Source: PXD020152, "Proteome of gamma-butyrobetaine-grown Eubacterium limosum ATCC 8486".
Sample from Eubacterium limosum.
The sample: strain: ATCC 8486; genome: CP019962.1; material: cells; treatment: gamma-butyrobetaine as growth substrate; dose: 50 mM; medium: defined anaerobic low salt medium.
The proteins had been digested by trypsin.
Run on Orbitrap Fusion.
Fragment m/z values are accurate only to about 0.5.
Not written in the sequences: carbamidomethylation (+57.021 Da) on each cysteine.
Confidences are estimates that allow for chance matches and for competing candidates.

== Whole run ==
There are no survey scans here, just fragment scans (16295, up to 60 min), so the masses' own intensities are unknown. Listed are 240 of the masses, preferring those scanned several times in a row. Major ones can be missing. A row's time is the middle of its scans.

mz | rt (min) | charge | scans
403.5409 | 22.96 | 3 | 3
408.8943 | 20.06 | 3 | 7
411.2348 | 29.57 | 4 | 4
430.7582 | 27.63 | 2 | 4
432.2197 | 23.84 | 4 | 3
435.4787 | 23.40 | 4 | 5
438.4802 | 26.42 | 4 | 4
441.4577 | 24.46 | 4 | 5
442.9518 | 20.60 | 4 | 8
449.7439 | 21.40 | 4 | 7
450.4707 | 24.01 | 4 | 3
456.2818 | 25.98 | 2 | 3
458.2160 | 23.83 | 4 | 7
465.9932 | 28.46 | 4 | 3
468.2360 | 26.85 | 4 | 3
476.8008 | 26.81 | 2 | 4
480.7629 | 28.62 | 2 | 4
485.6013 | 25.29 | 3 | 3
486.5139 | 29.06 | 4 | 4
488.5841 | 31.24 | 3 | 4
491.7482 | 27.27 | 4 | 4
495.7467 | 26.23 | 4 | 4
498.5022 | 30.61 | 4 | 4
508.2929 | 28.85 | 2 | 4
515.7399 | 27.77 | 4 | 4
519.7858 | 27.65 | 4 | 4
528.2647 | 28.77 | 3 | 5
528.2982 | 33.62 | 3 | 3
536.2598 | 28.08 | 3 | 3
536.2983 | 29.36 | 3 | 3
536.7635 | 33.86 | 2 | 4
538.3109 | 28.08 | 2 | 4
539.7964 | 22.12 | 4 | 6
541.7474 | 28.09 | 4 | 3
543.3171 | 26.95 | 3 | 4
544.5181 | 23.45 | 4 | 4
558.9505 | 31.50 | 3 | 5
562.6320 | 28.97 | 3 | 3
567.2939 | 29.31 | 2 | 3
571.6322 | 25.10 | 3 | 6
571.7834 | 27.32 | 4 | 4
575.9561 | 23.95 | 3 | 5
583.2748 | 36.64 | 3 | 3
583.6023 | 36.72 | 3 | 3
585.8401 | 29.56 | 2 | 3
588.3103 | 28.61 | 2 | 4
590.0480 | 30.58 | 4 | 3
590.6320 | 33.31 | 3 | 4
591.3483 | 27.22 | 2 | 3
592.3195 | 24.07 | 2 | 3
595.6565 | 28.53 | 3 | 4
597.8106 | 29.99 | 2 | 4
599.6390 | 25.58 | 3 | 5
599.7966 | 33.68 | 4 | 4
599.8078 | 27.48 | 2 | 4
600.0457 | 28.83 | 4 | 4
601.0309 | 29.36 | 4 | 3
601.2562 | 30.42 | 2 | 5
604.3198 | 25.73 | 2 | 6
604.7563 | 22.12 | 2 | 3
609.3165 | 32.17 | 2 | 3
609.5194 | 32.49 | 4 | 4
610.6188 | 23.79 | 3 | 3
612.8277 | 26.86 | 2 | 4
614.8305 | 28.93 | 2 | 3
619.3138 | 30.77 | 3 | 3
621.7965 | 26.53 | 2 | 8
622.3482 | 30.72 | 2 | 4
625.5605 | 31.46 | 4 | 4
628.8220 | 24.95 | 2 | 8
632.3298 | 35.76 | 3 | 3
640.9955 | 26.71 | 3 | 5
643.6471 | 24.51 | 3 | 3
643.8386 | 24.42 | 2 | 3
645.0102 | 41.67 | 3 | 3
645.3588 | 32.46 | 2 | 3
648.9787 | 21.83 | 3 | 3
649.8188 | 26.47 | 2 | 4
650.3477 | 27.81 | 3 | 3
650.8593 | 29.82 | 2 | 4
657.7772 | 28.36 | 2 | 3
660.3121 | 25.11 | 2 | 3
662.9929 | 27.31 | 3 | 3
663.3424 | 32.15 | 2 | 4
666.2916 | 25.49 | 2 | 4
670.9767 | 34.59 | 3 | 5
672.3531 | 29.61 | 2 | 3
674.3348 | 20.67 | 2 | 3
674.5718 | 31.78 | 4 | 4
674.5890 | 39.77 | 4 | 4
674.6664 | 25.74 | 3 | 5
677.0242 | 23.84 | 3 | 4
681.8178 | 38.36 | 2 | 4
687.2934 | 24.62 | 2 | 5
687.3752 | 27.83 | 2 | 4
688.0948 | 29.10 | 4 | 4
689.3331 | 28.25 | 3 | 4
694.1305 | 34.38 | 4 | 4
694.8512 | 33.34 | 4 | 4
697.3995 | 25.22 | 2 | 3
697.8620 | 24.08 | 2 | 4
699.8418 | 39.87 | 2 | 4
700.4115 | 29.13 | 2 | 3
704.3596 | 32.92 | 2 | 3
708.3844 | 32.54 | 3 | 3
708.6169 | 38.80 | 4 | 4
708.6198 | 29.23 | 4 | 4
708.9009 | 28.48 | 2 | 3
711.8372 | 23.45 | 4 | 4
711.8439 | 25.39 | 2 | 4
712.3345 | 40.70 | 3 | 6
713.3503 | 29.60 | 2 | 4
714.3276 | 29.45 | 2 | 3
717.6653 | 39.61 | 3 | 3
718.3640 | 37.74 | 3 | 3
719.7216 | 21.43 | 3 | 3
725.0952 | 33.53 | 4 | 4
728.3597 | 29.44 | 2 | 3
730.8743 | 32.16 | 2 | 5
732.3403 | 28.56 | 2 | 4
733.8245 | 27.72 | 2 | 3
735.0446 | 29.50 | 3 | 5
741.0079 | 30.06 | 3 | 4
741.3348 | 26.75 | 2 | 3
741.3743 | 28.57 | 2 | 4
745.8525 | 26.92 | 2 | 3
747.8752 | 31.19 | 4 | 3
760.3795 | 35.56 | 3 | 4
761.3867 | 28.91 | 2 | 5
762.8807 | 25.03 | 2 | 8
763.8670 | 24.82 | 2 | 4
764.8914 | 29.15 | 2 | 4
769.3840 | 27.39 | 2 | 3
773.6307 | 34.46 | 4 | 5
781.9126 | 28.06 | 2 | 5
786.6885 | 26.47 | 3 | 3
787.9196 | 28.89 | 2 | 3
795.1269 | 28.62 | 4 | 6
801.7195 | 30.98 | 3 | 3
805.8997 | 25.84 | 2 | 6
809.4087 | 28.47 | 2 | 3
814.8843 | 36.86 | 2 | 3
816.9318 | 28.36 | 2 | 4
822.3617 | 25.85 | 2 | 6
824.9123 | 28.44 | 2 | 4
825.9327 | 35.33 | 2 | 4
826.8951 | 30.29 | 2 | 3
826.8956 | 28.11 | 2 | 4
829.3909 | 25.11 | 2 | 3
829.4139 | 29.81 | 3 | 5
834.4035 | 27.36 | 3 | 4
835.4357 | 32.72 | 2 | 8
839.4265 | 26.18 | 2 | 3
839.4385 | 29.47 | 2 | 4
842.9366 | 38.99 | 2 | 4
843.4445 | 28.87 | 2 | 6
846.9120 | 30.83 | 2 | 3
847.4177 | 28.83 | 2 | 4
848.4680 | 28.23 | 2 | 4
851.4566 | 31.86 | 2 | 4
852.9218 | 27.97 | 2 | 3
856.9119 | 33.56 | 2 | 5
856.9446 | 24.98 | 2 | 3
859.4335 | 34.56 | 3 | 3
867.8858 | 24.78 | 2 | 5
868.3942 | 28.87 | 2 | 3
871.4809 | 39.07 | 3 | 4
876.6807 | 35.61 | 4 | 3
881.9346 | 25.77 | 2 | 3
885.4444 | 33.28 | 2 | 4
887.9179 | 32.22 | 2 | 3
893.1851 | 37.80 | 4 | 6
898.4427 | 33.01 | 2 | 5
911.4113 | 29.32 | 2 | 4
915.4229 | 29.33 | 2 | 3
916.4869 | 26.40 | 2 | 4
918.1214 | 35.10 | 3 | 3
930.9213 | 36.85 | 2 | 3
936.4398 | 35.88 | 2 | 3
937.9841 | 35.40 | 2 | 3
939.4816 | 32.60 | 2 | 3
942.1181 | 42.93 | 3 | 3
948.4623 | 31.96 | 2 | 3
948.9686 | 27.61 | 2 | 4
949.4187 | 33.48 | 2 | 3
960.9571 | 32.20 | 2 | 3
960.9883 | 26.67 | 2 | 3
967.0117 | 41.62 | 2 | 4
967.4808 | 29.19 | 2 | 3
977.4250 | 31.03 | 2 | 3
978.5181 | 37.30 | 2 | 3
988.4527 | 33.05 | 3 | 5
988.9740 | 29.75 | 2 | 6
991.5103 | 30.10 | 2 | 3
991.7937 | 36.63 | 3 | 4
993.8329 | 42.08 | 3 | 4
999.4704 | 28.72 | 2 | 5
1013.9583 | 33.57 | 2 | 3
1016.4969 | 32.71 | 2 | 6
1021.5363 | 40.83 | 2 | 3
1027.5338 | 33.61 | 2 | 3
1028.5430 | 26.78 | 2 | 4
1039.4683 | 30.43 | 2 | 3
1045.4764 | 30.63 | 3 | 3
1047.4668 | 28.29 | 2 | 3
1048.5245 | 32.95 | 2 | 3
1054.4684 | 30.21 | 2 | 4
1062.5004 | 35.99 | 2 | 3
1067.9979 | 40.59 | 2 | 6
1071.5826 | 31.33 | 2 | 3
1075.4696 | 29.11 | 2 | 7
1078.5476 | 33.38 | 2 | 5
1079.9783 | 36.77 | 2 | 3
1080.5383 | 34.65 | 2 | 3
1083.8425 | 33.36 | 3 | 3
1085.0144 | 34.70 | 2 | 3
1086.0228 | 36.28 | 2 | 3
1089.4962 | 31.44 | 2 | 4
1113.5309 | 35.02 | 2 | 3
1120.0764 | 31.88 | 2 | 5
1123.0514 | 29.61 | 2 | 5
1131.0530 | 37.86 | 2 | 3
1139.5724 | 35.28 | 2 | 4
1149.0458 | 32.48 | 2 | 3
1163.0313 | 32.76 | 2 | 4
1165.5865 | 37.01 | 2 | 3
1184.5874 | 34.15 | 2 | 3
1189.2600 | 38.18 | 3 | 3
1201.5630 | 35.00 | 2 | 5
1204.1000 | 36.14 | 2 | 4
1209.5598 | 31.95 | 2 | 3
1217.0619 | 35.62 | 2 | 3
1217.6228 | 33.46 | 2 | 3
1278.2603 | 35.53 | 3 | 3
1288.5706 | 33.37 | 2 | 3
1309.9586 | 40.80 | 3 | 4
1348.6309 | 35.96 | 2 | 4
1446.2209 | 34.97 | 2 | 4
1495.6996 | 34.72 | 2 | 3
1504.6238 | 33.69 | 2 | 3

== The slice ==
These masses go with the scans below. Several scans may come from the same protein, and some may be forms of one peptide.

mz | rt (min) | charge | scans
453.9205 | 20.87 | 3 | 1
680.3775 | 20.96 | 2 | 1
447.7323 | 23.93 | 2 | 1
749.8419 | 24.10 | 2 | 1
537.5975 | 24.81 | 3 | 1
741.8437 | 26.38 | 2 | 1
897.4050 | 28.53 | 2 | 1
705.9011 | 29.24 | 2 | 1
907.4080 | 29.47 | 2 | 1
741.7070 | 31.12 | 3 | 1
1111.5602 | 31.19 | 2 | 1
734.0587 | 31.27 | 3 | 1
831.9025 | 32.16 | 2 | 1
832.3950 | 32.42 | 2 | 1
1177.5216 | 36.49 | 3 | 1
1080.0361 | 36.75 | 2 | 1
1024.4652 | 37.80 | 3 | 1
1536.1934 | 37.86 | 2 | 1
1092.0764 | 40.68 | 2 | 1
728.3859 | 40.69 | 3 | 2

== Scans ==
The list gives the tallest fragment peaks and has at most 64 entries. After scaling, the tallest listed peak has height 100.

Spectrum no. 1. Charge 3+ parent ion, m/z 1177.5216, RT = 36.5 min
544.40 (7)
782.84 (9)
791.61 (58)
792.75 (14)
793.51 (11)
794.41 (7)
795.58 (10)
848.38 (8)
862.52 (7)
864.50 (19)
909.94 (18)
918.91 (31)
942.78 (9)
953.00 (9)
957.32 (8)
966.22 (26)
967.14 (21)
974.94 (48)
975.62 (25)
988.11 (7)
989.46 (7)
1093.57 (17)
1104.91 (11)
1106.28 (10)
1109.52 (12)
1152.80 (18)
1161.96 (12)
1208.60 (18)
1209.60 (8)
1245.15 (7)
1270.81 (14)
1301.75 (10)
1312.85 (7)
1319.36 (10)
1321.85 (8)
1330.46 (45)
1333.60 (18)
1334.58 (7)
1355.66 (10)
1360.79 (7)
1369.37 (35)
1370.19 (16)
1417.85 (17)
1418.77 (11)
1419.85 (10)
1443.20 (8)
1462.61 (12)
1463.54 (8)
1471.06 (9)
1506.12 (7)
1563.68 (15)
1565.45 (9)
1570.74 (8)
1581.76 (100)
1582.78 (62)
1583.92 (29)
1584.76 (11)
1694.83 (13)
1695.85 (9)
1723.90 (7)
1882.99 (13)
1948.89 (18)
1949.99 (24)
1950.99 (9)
Fragment matches:
864.50  y8
1093.57  y10
1208.60  y11
1581.76  y14
791.61  y14²⁺
1694.83  y15
848.38  y15²⁺
1301.75  y23²⁺
1330.46  y24²⁺
1462.61  b13
1948.89  b17
974.94  b17²⁺
1104.91  b19²⁺
1161.96  b20²⁺
1333.60  b23²⁺
1369.37  b24²⁺
1563.68  y14-H2O
966.22  b17-H2O²⁺
1152.80  b20-H2O²⁺
1209.60  y11 M+1
1463.54  b13 M+1
1582.78  y14 M+1
1695.85  y15 M+1
1949.99  b17 M+1
Best hit: EWTMAHN(deam)GNIYSGMELLPYLDTQAGETDSER via the M+1 peak
Estimated confidence: fair
Could also be: EWTMAHNGN(deam)IYSGMELLPYLDTQAGETDSER via the M+1 peak, speculative

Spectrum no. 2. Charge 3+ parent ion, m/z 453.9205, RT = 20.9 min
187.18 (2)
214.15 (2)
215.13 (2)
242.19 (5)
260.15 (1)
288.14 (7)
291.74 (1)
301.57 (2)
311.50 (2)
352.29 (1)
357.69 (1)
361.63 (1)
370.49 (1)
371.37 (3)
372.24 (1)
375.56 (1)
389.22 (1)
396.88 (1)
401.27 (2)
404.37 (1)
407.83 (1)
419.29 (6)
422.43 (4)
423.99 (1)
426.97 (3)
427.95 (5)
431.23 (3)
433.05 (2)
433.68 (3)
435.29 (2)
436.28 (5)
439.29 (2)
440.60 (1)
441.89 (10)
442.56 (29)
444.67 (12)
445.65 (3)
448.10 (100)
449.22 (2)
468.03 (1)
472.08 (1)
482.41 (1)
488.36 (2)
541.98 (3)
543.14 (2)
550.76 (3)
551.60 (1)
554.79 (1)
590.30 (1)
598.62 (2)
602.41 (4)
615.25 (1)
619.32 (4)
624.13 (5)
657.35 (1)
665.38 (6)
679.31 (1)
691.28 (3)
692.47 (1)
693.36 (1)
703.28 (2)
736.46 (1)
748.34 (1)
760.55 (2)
Fragment matches:
488.36  y4
602.41  y5
431.23  y8²⁺
624.13  y11²⁺
214.15  a2
448.10  precursor-H2O³⁺
Best hit: LKEQTGTNVEIK
Estimated confidence: firm

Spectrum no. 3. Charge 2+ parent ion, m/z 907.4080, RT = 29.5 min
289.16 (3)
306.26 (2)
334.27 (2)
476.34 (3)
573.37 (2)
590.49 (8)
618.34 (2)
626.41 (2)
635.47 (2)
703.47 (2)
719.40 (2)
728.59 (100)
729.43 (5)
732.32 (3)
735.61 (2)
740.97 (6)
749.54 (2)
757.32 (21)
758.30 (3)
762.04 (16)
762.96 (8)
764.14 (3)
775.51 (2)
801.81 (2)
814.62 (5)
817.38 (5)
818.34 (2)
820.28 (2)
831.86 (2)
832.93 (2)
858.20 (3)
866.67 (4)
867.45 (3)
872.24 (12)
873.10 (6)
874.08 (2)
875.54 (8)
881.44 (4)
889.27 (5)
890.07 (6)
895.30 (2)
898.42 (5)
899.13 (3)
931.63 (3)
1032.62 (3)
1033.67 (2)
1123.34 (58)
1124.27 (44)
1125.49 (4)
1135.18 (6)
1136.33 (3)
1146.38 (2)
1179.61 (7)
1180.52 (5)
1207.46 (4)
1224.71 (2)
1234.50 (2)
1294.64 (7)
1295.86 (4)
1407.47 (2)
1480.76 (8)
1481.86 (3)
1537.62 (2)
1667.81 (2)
Fragment matches:
476.34  y4
703.47  y6
817.38  y7
931.63  y8
1032.62  y9
1179.61  y10
1294.64  y11
1480.76  y13
740.97  y13²⁺
814.62  y14²⁺
334.27  b2
1667.81  b14
573.37  y5-NH3
1207.46  b10-NH3
1407.47  b12-H2O
1537.62  b13-NH3
306.26  a2
898.42  precursor-H2O²⁺
818.34  y7 M+1
1033.67  y9 M+1
1180.52  y10 M+1
1481.86  y13 M+1
Best hit: WFGEDM(ox)TNNINSEIK
Estimated confidence: good

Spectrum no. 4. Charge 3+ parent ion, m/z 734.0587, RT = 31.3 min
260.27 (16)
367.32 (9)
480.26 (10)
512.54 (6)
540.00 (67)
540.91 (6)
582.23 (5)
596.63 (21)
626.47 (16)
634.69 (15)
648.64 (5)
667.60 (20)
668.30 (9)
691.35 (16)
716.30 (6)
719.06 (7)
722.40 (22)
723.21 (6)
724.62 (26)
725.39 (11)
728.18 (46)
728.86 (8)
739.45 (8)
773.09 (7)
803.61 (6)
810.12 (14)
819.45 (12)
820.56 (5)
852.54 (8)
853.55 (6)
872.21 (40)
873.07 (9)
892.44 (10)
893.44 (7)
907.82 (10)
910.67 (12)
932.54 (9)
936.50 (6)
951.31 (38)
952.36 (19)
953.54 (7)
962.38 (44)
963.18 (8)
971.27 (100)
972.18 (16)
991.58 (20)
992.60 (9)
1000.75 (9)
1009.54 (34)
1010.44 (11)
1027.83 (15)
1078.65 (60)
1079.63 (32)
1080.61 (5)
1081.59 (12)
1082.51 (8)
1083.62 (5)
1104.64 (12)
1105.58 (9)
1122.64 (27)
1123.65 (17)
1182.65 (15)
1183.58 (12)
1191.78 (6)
Fragment matches:
260.27  y2
626.47  y5
739.45  y6
852.54  y7
1078.65  y9
540.00  y9²⁺
1191.78  y10
596.63  y10²⁺
803.61  y14²⁺
872.21  y15²⁺
907.82  y16²⁺
951.31  y17²⁺
634.69  y17³⁺
1000.75  y18²⁺
667.60  y18³⁺
691.35  y19³⁺
1009.54  b10
1122.64  b11
971.27  b18²⁺
892.44  b9-H2O
1104.64  b11-H2O
722.40  y6-NH3 or b14-H2O²⁺
991.58  b10-H2O or y18-H2O²⁺
1027.83  b19²⁺ or y19-NH3²⁺
728.18  precursor-H2O³⁺
893.44  b9-H2O M+1
1010.44  b10 M+1
1079.63  y9 M+1
1105.58  b11-H2O M+1
1123.65  b11 M+1
Best hit: EAVSAHDSLVLPELLNHDIK
Estimated confidence: firm

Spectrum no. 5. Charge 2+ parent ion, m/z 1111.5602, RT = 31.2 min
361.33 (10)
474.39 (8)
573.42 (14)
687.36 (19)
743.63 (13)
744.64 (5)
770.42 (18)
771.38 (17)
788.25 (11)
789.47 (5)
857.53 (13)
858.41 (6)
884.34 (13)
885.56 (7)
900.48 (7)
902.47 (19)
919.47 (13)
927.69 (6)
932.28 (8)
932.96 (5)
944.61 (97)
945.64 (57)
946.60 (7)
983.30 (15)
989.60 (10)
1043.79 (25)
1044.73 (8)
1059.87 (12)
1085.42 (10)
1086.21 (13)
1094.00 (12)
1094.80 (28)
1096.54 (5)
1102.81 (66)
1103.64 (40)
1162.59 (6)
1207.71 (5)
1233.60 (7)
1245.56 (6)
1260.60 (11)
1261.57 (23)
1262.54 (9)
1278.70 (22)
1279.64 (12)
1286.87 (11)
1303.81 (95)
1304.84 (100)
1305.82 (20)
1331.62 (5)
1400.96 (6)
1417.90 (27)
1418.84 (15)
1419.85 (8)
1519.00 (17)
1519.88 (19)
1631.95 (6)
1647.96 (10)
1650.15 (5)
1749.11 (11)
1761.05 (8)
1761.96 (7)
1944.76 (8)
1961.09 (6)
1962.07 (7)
Fragment matches:
361.33  y3
474.39  y4
573.42  y5
743.63  y7
857.53  y8
944.61  y9
1043.79  y10
1303.81  y12
1417.90  y13
1519.00  y14
1761.05  y16
983.30  y18²⁺
919.47  b8
1278.70  b11
1961.09  b18
927.69  y9-NH3
1286.87  y12-NH3
1400.96  y13-NH3
687.36  b6-NH3
902.47  b8-NH3
1162.59  b10-NH3
1260.60  b11-H2O
1261.57  b11-NH3
1631.95  b15-H2O
1102.81  precursor-H2O²⁺
744.64  y7 M+1
858.41  y8 M+1
945.64  y9 M+1
1044.73  y10 M+1
1262.54  b11-NH3 M+1
1279.64  b11 M+1
1418.84  y13 M+1
1761.96  y16 M+1
1962.07  b18 M+1
Best hit: QEGFNQTNPYVSNGIVIVSR
Estimated confidence: firm

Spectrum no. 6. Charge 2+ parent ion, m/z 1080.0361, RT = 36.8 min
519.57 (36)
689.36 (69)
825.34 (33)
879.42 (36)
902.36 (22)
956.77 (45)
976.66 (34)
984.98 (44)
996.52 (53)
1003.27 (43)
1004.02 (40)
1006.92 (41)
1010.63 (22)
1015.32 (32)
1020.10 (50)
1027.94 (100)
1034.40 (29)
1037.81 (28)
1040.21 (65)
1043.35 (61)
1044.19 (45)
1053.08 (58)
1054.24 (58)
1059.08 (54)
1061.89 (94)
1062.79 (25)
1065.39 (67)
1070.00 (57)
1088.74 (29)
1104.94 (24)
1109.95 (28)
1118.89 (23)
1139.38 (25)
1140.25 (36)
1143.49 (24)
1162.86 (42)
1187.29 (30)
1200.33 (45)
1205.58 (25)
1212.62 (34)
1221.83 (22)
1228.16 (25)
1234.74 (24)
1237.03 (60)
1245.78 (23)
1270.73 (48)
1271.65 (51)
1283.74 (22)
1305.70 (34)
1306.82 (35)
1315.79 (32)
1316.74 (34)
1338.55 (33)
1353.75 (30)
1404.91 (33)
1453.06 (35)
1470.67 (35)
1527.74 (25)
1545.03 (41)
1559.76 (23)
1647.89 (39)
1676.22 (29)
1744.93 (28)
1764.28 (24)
Fragment matches:
689.36  y7
1404.91  y14
1647.89  y17
1470.67  b15
1744.93  y18-H2O
1139.38  b12-H2O
Best hit: LPVSDGGEGMVDSLLAVTGGER
Estimated confidence: tentative

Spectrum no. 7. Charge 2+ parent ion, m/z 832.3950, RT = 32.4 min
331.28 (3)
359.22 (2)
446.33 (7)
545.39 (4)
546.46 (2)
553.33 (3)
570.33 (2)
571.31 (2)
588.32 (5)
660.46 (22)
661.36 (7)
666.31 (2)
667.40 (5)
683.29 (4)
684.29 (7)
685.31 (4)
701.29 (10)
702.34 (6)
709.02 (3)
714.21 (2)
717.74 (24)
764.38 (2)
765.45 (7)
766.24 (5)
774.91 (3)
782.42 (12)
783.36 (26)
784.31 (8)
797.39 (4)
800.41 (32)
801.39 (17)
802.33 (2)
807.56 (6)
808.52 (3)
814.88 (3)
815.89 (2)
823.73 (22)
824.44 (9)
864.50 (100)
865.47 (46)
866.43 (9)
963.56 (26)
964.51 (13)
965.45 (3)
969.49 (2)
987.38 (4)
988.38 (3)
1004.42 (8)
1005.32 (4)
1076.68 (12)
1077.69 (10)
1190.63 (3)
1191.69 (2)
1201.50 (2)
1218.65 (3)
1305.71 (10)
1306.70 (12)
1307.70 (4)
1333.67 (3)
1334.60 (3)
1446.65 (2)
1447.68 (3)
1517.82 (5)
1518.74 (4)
Fragment matches:
446.33  y4
545.39  y5
660.46  y6
807.56  y7
864.50  y8
963.56  y9
1076.68  y10
1305.71  y12
717.74  y13²⁺
774.91  y14²⁺
359.22  b3
588.32  b5
701.29  b6
800.41  b7
1004.42  b9
1218.65  b11
1333.67  b12
1446.65  b13
1517.82  b14
570.33  b5-H2O
571.31  b5-NH3
683.29  b6-H2O
684.29  b6-NH3
782.42  b7-H2O
783.36  b7-NH3
987.38  b9-NH3
1201.50  b11-NH3
1190.63  a11
823.73  precursor-H2O²⁺
546.46  y5 M+1
661.36  y6 M+1
685.31  b6-NH3 M+1
702.34  b6 M+1
784.31  b7-NH3 M+1
801.39  b7 M+1
808.52  y7 M+1
865.47  y8 M+1
964.51  y9 M+1
988.38  b9-NH3 M+1
1005.32  b9 M+1
1077.69  y10 M+1
1334.60  b12 M+1
1518.74  b14 M+1
Best hit: DDQNN(deam)LVGFDVDLAK
Estimated confidence: tentative
Could also be: DDQN(deam)NLVGFDVDLAK, tentative

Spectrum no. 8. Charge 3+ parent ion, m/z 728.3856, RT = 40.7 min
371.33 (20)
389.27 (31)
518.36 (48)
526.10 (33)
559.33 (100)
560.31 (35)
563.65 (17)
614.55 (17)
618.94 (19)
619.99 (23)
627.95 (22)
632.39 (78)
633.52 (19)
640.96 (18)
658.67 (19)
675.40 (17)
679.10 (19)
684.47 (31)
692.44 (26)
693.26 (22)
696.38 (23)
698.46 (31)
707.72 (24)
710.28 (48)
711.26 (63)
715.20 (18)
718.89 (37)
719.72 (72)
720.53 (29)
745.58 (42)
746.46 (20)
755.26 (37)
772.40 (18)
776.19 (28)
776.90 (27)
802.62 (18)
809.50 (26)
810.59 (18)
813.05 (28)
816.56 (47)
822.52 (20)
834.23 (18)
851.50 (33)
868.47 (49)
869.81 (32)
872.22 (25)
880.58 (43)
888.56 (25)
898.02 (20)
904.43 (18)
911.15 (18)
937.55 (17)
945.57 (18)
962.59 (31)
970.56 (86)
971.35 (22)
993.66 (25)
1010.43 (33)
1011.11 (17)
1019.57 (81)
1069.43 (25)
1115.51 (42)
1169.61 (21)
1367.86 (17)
Fragment matches:
389.27  y3
518.36  y4
632.39  y5
745.58  y6
816.56  y7
945.57  y8
1115.51  y10
658.67  y12²⁺
715.20  y13²⁺
813.05  y15²⁺
869.81  y16²⁺
970.56  y18²⁺
559.33  b5
868.47  b8
563.65  b11²⁺
619.99  b12²⁺
1367.86  b13
684.47  b13²⁺
719.72  b14²⁺
898.02  b17²⁺
962.59  b18²⁺
371.33  y3-H2O
851.50  b8-NH3
937.55  b9-H2O
526.10  b10-H2O²⁺
675.40  b13-H2O²⁺
560.31  b5 M+1
633.52  y5 M+1
746.46  y6 M+1
Best hit: NESDLPVISIGLEALNEEIK
Estimated confidence: firm

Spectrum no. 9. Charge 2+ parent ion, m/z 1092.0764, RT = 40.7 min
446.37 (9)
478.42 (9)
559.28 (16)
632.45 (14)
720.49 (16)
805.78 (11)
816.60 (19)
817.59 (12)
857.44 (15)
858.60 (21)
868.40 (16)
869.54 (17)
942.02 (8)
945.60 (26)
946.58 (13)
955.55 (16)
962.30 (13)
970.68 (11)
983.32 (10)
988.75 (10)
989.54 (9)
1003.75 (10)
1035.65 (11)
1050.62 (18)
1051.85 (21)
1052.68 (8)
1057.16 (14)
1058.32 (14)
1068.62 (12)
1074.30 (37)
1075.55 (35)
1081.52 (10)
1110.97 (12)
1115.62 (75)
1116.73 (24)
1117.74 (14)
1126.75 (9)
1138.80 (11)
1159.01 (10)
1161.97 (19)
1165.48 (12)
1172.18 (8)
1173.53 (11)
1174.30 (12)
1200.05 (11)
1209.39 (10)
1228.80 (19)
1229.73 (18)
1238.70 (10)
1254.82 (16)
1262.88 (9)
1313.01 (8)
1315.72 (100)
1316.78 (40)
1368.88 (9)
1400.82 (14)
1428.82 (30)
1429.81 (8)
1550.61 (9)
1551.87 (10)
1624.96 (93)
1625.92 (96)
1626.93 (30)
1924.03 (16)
The same neutral mass as scan 8, in a different charge state and at about the same time. Recurring here: that scan's b5, b8, y5, y7, y8, y10, y16²⁺ and y18²⁺.
Fragment matches:
632.45  y5
816.60  y7
945.60  y8
1115.62  y10
1228.80  y11
1315.72  y12
1428.82  y13
1624.96  y15
869.54  y16²⁺
970.68  y18²⁺
559.28  b5
868.40  b8
955.55  b9
1068.62  b10
1238.70  b12
1551.87  b15
1924.03  b18
1050.62  b10-H2O
817.59  y7 M+1
946.58  y8 M+1
1116.73  y10 M+1
1229.73  y11 M+1
1316.78  y12 M+1
1429.81  y13 M+1
1625.92  y15 M+1
Best hit: NESDLPVISIGLEALNEEIK
Estimated confidence: firm

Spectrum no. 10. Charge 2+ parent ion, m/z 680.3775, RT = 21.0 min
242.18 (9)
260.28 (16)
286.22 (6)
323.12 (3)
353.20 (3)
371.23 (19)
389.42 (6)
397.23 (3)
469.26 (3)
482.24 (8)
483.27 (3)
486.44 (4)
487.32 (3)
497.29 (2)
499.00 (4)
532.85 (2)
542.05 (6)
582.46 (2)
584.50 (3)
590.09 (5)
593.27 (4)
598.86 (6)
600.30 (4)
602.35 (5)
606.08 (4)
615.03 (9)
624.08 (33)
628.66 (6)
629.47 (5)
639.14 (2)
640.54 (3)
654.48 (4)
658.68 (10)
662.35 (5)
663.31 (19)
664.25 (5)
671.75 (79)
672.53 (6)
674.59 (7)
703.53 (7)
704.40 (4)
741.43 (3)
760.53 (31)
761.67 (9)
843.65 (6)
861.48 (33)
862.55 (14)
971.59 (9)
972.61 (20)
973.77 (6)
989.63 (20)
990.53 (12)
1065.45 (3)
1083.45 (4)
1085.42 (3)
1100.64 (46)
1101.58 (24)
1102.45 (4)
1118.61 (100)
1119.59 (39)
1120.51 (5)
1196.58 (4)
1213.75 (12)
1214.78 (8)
Fragment matches:
260.28  y2
389.42  y3
602.35  y5
703.53  y6
760.53  y7
861.48  y8
989.63  y9
1118.61  y10
624.08  y11²⁺
242.18  b2
371.23  b3
600.30  b5
971.59  b9
1100.64  b10
1213.75  b11
584.50  y5-H2O
972.61  y9-NH3
615.03  y11-H2O²⁺
353.20  b3-H2O
482.24  b4-NH3
582.46  b5-H2O
741.43  b7-NH3
671.75  precursor-H2O²⁺
483.27  b4-NH3 M+1
761.67  y7 M+1
862.55  y8 M+1
973.77  y9-NH3 M+1
990.53  y9 M+1
1119.59  y10 M+1
1214.78  b11 M+1
Best hit: LKEQTGTNVEIK
Estimated confidence: firm

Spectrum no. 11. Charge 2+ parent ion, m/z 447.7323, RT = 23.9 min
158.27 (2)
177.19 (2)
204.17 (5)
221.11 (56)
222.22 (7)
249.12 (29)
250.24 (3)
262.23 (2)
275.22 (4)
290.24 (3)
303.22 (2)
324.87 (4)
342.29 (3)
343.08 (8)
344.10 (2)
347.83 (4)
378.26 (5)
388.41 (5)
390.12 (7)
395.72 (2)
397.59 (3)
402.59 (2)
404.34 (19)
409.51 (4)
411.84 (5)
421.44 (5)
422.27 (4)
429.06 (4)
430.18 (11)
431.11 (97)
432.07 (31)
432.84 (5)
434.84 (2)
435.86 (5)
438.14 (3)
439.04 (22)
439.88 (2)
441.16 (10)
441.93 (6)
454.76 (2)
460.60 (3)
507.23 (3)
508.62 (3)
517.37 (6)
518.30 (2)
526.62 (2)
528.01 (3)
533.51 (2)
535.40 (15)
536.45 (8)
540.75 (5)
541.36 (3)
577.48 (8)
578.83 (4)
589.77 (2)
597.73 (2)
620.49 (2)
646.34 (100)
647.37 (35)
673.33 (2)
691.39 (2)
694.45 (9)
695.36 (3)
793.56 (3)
Fragment matches:
204.17  y2
275.22  y3
517.37  y5
646.34  y6
793.56  y7
249.12  b2
378.26  b3
507.23  b4
620.49  b5
691.39  b6
673.33  b6-H2O
221.11  a2
439.04  precursor-H2O²⁺
518.30  y5 M+1
647.37  y6 M+1
Best hit: TFEELAGK
Estimated confidence: firm

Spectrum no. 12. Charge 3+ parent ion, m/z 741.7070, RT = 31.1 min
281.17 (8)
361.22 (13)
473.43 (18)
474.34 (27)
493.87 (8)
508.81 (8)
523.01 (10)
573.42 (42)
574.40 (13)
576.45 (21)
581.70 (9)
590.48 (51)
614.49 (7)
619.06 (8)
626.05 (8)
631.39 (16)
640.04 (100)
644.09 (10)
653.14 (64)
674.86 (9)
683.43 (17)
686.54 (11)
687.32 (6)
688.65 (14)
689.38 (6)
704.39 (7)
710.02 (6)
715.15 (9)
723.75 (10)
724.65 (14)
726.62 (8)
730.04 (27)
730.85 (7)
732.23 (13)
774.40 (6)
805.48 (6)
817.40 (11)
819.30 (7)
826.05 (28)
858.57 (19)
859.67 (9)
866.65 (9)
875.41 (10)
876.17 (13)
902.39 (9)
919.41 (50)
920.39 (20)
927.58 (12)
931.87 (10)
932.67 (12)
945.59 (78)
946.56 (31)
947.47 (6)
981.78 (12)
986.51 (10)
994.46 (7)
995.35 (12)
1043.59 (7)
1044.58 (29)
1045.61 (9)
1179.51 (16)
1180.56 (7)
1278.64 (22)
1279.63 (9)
Relative to scan 5, this peptide measures about 0.99 Da heavier. Recurring here: scan 5's b8, b11, y3, y4 and y5.
Fragment matches:
361.22  y3
474.34  y4
573.42  y5
686.54  y6
858.57  y8
945.59  y9
473.43  y9²⁺
1044.58  y10
523.01  y10²⁺
653.14  y12²⁺
710.02  y13²⁺
704.39  b6
805.48  b7
919.41  b8
1179.51  b10
590.48  b10²⁺
1278.64  b11
640.04  b11²⁺
683.43  b12²⁺
826.05  b15²⁺
875.41  b16²⁺
931.87  b17²⁺
981.78  b18²⁺
726.62  y7-NH3
927.58  y9-H2O
644.09  y12-H2O²⁺
902.39  b8-NH3
866.65  b16-H2O²⁺
574.40  y5 M+1
859.67  y8 M+1
920.39  b8 M+1
946.56  y9 M+1
1045.61  y10 M+1
1180.56  b10 M+1
1279.63  b11 M+1
Best hit: QEGFNQTNPYVSN(deam)GIVIVSR
Estimated confidence: good

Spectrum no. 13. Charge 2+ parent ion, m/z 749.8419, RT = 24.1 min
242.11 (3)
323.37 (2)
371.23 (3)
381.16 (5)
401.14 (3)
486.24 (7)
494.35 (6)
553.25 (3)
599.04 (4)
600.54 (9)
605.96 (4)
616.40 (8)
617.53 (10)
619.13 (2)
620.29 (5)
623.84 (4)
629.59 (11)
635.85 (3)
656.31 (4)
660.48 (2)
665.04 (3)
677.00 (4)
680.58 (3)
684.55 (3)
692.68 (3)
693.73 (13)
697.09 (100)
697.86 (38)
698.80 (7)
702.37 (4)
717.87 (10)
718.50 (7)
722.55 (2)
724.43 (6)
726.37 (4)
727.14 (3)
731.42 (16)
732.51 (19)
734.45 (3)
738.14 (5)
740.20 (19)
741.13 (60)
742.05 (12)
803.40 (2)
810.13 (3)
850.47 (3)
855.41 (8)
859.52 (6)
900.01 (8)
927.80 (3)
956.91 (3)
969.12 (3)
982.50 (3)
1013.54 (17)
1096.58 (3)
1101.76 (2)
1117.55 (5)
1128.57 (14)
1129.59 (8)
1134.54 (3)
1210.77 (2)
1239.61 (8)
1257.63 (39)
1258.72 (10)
Fragment matches:
381.16  y3
494.35  y4
724.43  y6
855.41  y7
1013.54  y9
1128.57  y10
1257.63  y11
629.59  y11²⁺
693.73  y12²⁺
242.11  b2
371.23  b3
486.24  b4
1239.61  y11-H2O
616.40  a6
741.13  precursor-H2O²⁺
1129.59  y10 M+1
1258.72  y11 M+1
Best hit: LQEN(deam)GTMTEISM(ox)K
Estimated confidence: good

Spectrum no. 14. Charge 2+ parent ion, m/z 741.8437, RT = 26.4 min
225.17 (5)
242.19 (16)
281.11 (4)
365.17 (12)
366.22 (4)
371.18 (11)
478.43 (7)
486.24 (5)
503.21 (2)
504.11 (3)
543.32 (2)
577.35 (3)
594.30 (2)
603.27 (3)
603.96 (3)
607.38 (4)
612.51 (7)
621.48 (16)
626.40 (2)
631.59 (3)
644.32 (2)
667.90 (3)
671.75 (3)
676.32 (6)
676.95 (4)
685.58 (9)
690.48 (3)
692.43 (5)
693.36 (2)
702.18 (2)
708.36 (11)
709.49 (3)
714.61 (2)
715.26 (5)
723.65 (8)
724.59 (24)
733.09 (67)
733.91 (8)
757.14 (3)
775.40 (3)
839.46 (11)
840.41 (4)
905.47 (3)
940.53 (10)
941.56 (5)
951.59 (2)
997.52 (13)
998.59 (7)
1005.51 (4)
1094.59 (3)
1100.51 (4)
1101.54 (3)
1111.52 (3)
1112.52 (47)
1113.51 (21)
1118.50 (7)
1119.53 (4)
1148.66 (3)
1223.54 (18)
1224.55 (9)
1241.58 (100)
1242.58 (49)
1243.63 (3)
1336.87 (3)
Relative to scan 13, this peptide measures about 16.00 Da lighter. Recurring here: that scan's b2, b3 and b4. Shifted by that mass: that scan's y3 to 365.17, y4 to 478.43, y6 to 708.36, y7 to 839.46, y9 to 997.52.
Fragment matches:
365.17  y3
478.43  y4
607.38  y5
708.36  y6
839.46  y7
940.53  y8
997.52  y9
1112.52  y10
1241.58  y11
621.48  y11²⁺
685.58  y12²⁺
242.19  b2
371.18  b3
486.24  b4
543.32  b5
644.32  b6
775.40  b7
1005.51  b9
1118.50  b10
690.48  y6-H2O
1094.59  y10-H2O
1223.54  y11-H2O
225.17  b2-NH3
626.40  b6-H2O
1100.51  b10-H2O
733.09  precursor-H2O²⁺
366.22  y3 M+1
709.49  y6 M+1
840.41  y7 M+1
941.56  y8 M+1
998.59  y9 M+1
1113.51  y10 M+1
1119.53  b10 M+1
1242.58  y11 M+1
Best hit: LQEN(deam)GTMTEISMK
Estimated confidence: firm

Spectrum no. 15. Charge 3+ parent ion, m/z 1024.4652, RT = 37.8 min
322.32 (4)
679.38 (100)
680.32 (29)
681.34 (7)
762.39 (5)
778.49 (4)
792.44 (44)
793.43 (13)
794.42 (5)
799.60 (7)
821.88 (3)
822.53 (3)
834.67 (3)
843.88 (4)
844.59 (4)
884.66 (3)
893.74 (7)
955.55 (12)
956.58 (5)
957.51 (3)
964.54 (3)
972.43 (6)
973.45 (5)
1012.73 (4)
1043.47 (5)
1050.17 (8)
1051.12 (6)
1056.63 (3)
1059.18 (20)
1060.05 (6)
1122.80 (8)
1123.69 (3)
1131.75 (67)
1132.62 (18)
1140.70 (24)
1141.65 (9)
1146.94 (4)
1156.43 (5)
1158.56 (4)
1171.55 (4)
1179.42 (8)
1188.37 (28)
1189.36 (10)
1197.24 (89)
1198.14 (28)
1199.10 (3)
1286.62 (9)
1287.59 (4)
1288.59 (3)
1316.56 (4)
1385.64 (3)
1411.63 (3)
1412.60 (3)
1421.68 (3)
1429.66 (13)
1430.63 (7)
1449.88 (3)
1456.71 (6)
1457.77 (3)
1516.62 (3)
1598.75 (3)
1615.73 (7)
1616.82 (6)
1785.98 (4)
Fragment matches:
322.32  y2
679.38  y5
792.44  y6
955.55  y7
1056.63  y8
1171.55  y9
1286.62  y10
1385.64  y11
1456.71  y12
778.49  y13²⁺
821.88  y14²⁺
762.39  b8
972.43  b10
1043.47  b11
1158.56  b12
1316.56  b14
1429.66  b15
1516.62  b16
1615.73  b17
843.88  b18²⁺
1785.98  b19
1059.18  b22²⁺
1140.70  b23²⁺
1197.24  b24²⁺
1411.63  b15-H2O
1412.60  b15-NH3
1598.75  b17-NH3
1050.17  b22-H2O²⁺
1131.75  b23-H2O²⁺
1188.37  b24-H2O²⁺
680.32  y5 M+1
793.43  y6 M+1
956.58  y7 M+1
1287.59  y10 M+1
1430.63  b15 M+1
1457.77  y12 M+1
1616.82  b17 M+1
Best hit: GDSASNDDPIADGTLSVAVDDTYLPMEFR
Estimated confidence: firm

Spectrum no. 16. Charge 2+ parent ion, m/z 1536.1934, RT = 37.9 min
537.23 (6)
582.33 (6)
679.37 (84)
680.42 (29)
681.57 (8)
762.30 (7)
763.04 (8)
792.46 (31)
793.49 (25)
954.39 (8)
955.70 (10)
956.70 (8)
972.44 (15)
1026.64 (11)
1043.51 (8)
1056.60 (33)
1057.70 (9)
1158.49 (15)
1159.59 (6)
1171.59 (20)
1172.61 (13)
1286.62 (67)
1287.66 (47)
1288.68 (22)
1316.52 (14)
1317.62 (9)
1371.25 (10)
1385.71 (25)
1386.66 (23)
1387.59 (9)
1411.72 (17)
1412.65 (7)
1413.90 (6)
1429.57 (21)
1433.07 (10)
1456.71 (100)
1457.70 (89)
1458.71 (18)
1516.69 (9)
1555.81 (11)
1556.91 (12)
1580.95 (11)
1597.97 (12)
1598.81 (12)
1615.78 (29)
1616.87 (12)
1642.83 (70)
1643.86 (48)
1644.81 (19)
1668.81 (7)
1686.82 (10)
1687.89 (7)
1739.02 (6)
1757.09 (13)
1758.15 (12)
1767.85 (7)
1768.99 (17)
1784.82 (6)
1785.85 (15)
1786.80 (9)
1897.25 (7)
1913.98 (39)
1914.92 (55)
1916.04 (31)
Same neutral mass as scan 15, in a different charge state and at about the same time. Recurring here: that scan's y5, y6, y7, y8, y9, y10, y11 and y12.
Fragment matches:
582.33  y4
679.37  y5
792.46  y6
955.70  y7
1056.60  y8
1171.59  y9
1286.62  y10
1385.71  y11
1456.71  y12
1555.81  y13
1642.83  y14
1913.98  y17
1371.25  y25²⁺
762.30  b8
972.44  b10
1043.51  b11
1158.49  b12
1316.52  b14
1429.57  b15
1516.69  b16
1615.78  b17
1686.82  b18
1785.85  b19
1739.02  y15-NH3
954.39  b10-H2O
1411.72  b15-H2O
1668.81  b18-H2O
1767.85  b19-H2O
680.42  y5 M+1
1057.70  y8 M+1
1159.59  b12 M+1
1172.61  y9 M+1
1287.66  y10 M+1
1317.62  b14 M+1
1386.66  y11 M+1
1457.70  y12 M+1
1556.91  y13 M+1
1616.87  b17 M+1
1643.86  y14 M+1
1687.89  b18 M+1
1786.80  b19 M+1
1914.92  y17 M+1
Best hit: GDSASNDDPIADGTLSVAVDDTYLPMEFR
Estimated confidence: firm

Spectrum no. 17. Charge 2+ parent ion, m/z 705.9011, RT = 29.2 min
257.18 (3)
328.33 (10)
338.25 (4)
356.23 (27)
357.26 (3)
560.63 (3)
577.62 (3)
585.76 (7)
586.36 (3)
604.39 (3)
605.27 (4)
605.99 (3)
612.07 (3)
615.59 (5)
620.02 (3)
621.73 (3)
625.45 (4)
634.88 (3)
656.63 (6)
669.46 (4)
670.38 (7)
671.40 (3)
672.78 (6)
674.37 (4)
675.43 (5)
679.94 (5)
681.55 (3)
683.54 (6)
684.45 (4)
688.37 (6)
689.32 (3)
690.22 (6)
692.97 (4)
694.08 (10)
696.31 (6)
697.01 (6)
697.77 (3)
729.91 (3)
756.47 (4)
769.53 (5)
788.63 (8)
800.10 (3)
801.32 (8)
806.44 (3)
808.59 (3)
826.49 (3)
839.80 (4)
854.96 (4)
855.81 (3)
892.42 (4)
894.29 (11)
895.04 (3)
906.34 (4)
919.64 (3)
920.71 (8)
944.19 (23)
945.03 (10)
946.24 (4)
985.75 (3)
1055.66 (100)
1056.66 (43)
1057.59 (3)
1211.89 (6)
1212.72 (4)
Fragment matches:
604.39  y6
788.63  y8
1055.66  y11
257.18  b3
356.23  b4
694.08  b8
894.29  b10
586.36  y6-H2O
338.25  b4-H2O
328.33  a4
357.26  b4 M+1
1056.66  y11 M+1
Best hit: AQGVPAVALSGALEK
Estimated confidence: firm

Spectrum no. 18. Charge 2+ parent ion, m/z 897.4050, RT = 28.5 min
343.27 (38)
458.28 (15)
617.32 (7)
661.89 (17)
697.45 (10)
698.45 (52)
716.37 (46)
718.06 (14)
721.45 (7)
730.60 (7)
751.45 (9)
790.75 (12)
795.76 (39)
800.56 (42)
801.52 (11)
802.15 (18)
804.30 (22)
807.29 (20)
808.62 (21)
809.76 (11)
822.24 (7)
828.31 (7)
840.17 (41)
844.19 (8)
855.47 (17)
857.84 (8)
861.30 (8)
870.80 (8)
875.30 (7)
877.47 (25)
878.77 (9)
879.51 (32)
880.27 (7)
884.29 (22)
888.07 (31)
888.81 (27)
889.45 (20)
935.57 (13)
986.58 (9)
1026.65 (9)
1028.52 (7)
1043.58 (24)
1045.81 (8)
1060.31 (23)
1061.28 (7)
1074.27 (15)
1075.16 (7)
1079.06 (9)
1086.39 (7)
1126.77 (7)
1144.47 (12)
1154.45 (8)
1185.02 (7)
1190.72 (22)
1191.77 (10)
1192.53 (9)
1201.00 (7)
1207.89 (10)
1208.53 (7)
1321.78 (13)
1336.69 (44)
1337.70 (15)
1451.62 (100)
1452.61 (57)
Fragment matches: nothing assigned
Best hit: unidentified

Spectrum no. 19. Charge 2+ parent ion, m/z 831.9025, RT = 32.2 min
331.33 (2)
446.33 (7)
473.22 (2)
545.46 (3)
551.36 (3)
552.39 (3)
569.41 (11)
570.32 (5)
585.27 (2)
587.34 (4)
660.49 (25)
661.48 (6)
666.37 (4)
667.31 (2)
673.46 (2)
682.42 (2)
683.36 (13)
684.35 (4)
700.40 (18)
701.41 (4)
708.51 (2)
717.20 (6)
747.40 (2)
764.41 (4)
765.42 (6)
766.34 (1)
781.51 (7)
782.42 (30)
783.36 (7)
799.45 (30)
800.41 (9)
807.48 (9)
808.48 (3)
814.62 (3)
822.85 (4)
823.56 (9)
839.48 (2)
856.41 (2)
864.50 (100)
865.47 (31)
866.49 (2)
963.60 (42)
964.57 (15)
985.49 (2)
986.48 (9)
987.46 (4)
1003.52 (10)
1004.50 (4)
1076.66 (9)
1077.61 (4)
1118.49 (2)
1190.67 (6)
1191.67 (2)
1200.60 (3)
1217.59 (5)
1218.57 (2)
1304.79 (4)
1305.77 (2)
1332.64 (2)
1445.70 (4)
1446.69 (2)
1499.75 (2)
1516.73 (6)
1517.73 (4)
Fragment matches:
331.33  y3
446.33  y4
545.46  y5
660.49  y6
807.48  y7
864.50  y8
963.60  y9
1076.66  y10
1190.67  y11
1304.79  y12
473.22  b4
587.34  b5
700.40  b6
799.45  b7
856.41  b8
1003.52  b9
1118.49  b10
1217.59  b11
1332.64  b12
1445.70  b13
1516.73  b14
569.41  b5-H2O
682.42  b6-H2O
683.36  b6-NH3
781.51  b7-H2O
782.42  b7-NH3
839.48  b8-NH3
985.49  b9-H2O
986.48  b9-NH3
1200.60  b11-NH3
1499.75  b14-NH3
661.48  y6 M+1
684.35  b6-NH3 M+1
701.41  b6 M+1
783.36  b7-NH3 M+1
800.41  b7 M+1
808.48  y7 M+1
865.47  y8 M+1
964.57  y9 M+1
987.46  b9-NH3 M+1
1004.50  b9 M+1
1077.61  y10 M+1
1191.67  y11 M+1
1218.57  b11 M+1
1305.77  y12 M+1
1446.69  b13 M+1
1517.73  b14 M+1
Best hit: DDQNNLVGFDVDLAK
Estimated confidence: firm

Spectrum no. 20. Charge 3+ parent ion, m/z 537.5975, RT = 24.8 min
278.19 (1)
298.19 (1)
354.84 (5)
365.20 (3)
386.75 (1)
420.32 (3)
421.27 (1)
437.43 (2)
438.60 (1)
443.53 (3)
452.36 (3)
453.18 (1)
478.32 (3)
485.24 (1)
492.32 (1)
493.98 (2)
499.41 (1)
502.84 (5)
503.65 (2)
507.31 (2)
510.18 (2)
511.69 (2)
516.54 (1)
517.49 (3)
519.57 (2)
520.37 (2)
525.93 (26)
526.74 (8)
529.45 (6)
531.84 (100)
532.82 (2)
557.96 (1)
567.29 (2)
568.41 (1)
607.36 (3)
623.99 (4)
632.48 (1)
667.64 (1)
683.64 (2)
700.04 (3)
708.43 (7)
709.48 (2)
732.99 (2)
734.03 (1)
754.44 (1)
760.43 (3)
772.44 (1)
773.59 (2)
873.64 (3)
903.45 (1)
Compared with scan 14, this peptide measures about 128.10 Da heavier. Shared peaks include scan 14's y3, y4, y5 and y6.
Fragment matches:
365.20  y3
478.32  y4
607.36  y5
708.43  y6
354.84  y6²⁺
420.32  y7²⁺
452.36  b8²⁺
502.84  b9²⁺
567.29  b10²⁺
623.99  b11²⁺
531.84  precursor-H2O³⁺
709.48  y6 M+1
Best hit: KLQEN(deam)GTMTEISMK
Estimated confidence: good

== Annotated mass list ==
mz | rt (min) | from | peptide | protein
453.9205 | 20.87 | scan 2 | LKEQTGTNVEIK | Amino acid ABC transporter substrate-binding protein (A0AAC9W486)
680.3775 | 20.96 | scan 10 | LKEQTGTNVEIK | Amino acid ABC transporter substrate-binding protein (A0AAC9W486)
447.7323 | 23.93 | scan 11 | TFEELAGK | Amino acid ABC transporter substrate-binding protein (A0AAC9W486)
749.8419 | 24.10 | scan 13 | LQEN(deam)GTMTEISM(ox)K | Amino acid ABC transporter substrate-binding protein (A0AAC9W486)
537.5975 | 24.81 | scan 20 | KLQEN(deam)GTMTEISMK | Amino acid ABC transporter substrate-binding protein (A0AAC9W486)
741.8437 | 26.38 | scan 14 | LQEN(deam)GTMTEISMK | Amino acid ABC transporter substrate-binding protein (A0AAC9W486)
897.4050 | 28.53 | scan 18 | unknown | -
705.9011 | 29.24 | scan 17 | AQGVPAVALSGALEK | Glycerate kinase (A0AAC9QXK1)
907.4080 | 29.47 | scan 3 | WFGEDM(ox)TNNINSEIK | Amino acid ABC transporter substrate-binding protein (A0AAC9W486)
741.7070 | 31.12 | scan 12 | QEGFNQTNPYVSN(deam)GIVIVSR | Amino acid ABC transporter substrate-binding protein (A0AAC9W486)
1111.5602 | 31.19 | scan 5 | QEGFNQTNPYVSNGIVIVSR | Amino acid ABC transporter substrate-binding protein (A0AAC9W486)
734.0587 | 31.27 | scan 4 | EAVSAHDSLVLPELLNHDIK | Class II glutamine amidotransferase (A0ABT5UKW5)
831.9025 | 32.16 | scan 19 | DDQNNLVGFDVDLAK | Amino acid ABC transporter substrate-binding protein (A0AAC9W486)
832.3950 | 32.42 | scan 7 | DDQNN(deam)LVGFDVDLAK (site uncertain) | Amino acid ABC transporter substrate-binding protein (A0AAC9W486)
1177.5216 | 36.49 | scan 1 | EWTMAHN(deam)GNIYSGMELLPYLDTQAGETDSER via the M+1 peak (uncertain) | Class II glutamine amidotransferase (A0ABT5UKW5)
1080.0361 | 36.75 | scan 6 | LPVSDGGEGMVDSLLAVTGGER (uncertain) | Glycerate kinase (A0AAC9QXK1), if the peptide is right
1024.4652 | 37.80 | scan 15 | GDSASNDDPIADGTLSVAVDDTYLPMEFR | Amino acid ABC transporter substrate-binding protein (A0AAC9W486)
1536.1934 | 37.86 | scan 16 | GDSASNDDPIADGTLSVAVDDTYLPMEFR | Amino acid ABC transporter substrate-binding protein (A0AAC9W486)
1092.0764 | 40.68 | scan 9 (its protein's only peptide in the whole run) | NESDLPVISIGLEALNEEIK | Uncharacterized protein (A0ABT5UK72) (rests on one peptide)
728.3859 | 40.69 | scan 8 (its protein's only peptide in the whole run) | NESDLPVISIGLEALNEEIK | Uncharacterized protein (A0ABT5UK72) (rests on one peptide)

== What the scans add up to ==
- Scans 1 and 4: 2 peptides of Class II glutamine amidotransferase (PTZ04_04750, A0ABT5UKW5). These scans cover residues 49-68 and 101-131 of its 258 residues.
- Scans 2, 3, 5, 7, 10, 11, 12, 13, 14, 15, 16, 19 and 20: 8 peptides of Amino acid ABC transporter substrate-binding protein (B2M23_15630, A0AAC9W486). These scans cover residues 29-72, 115-134, 142-149, 166-177 and 248-276 of its 279 residues.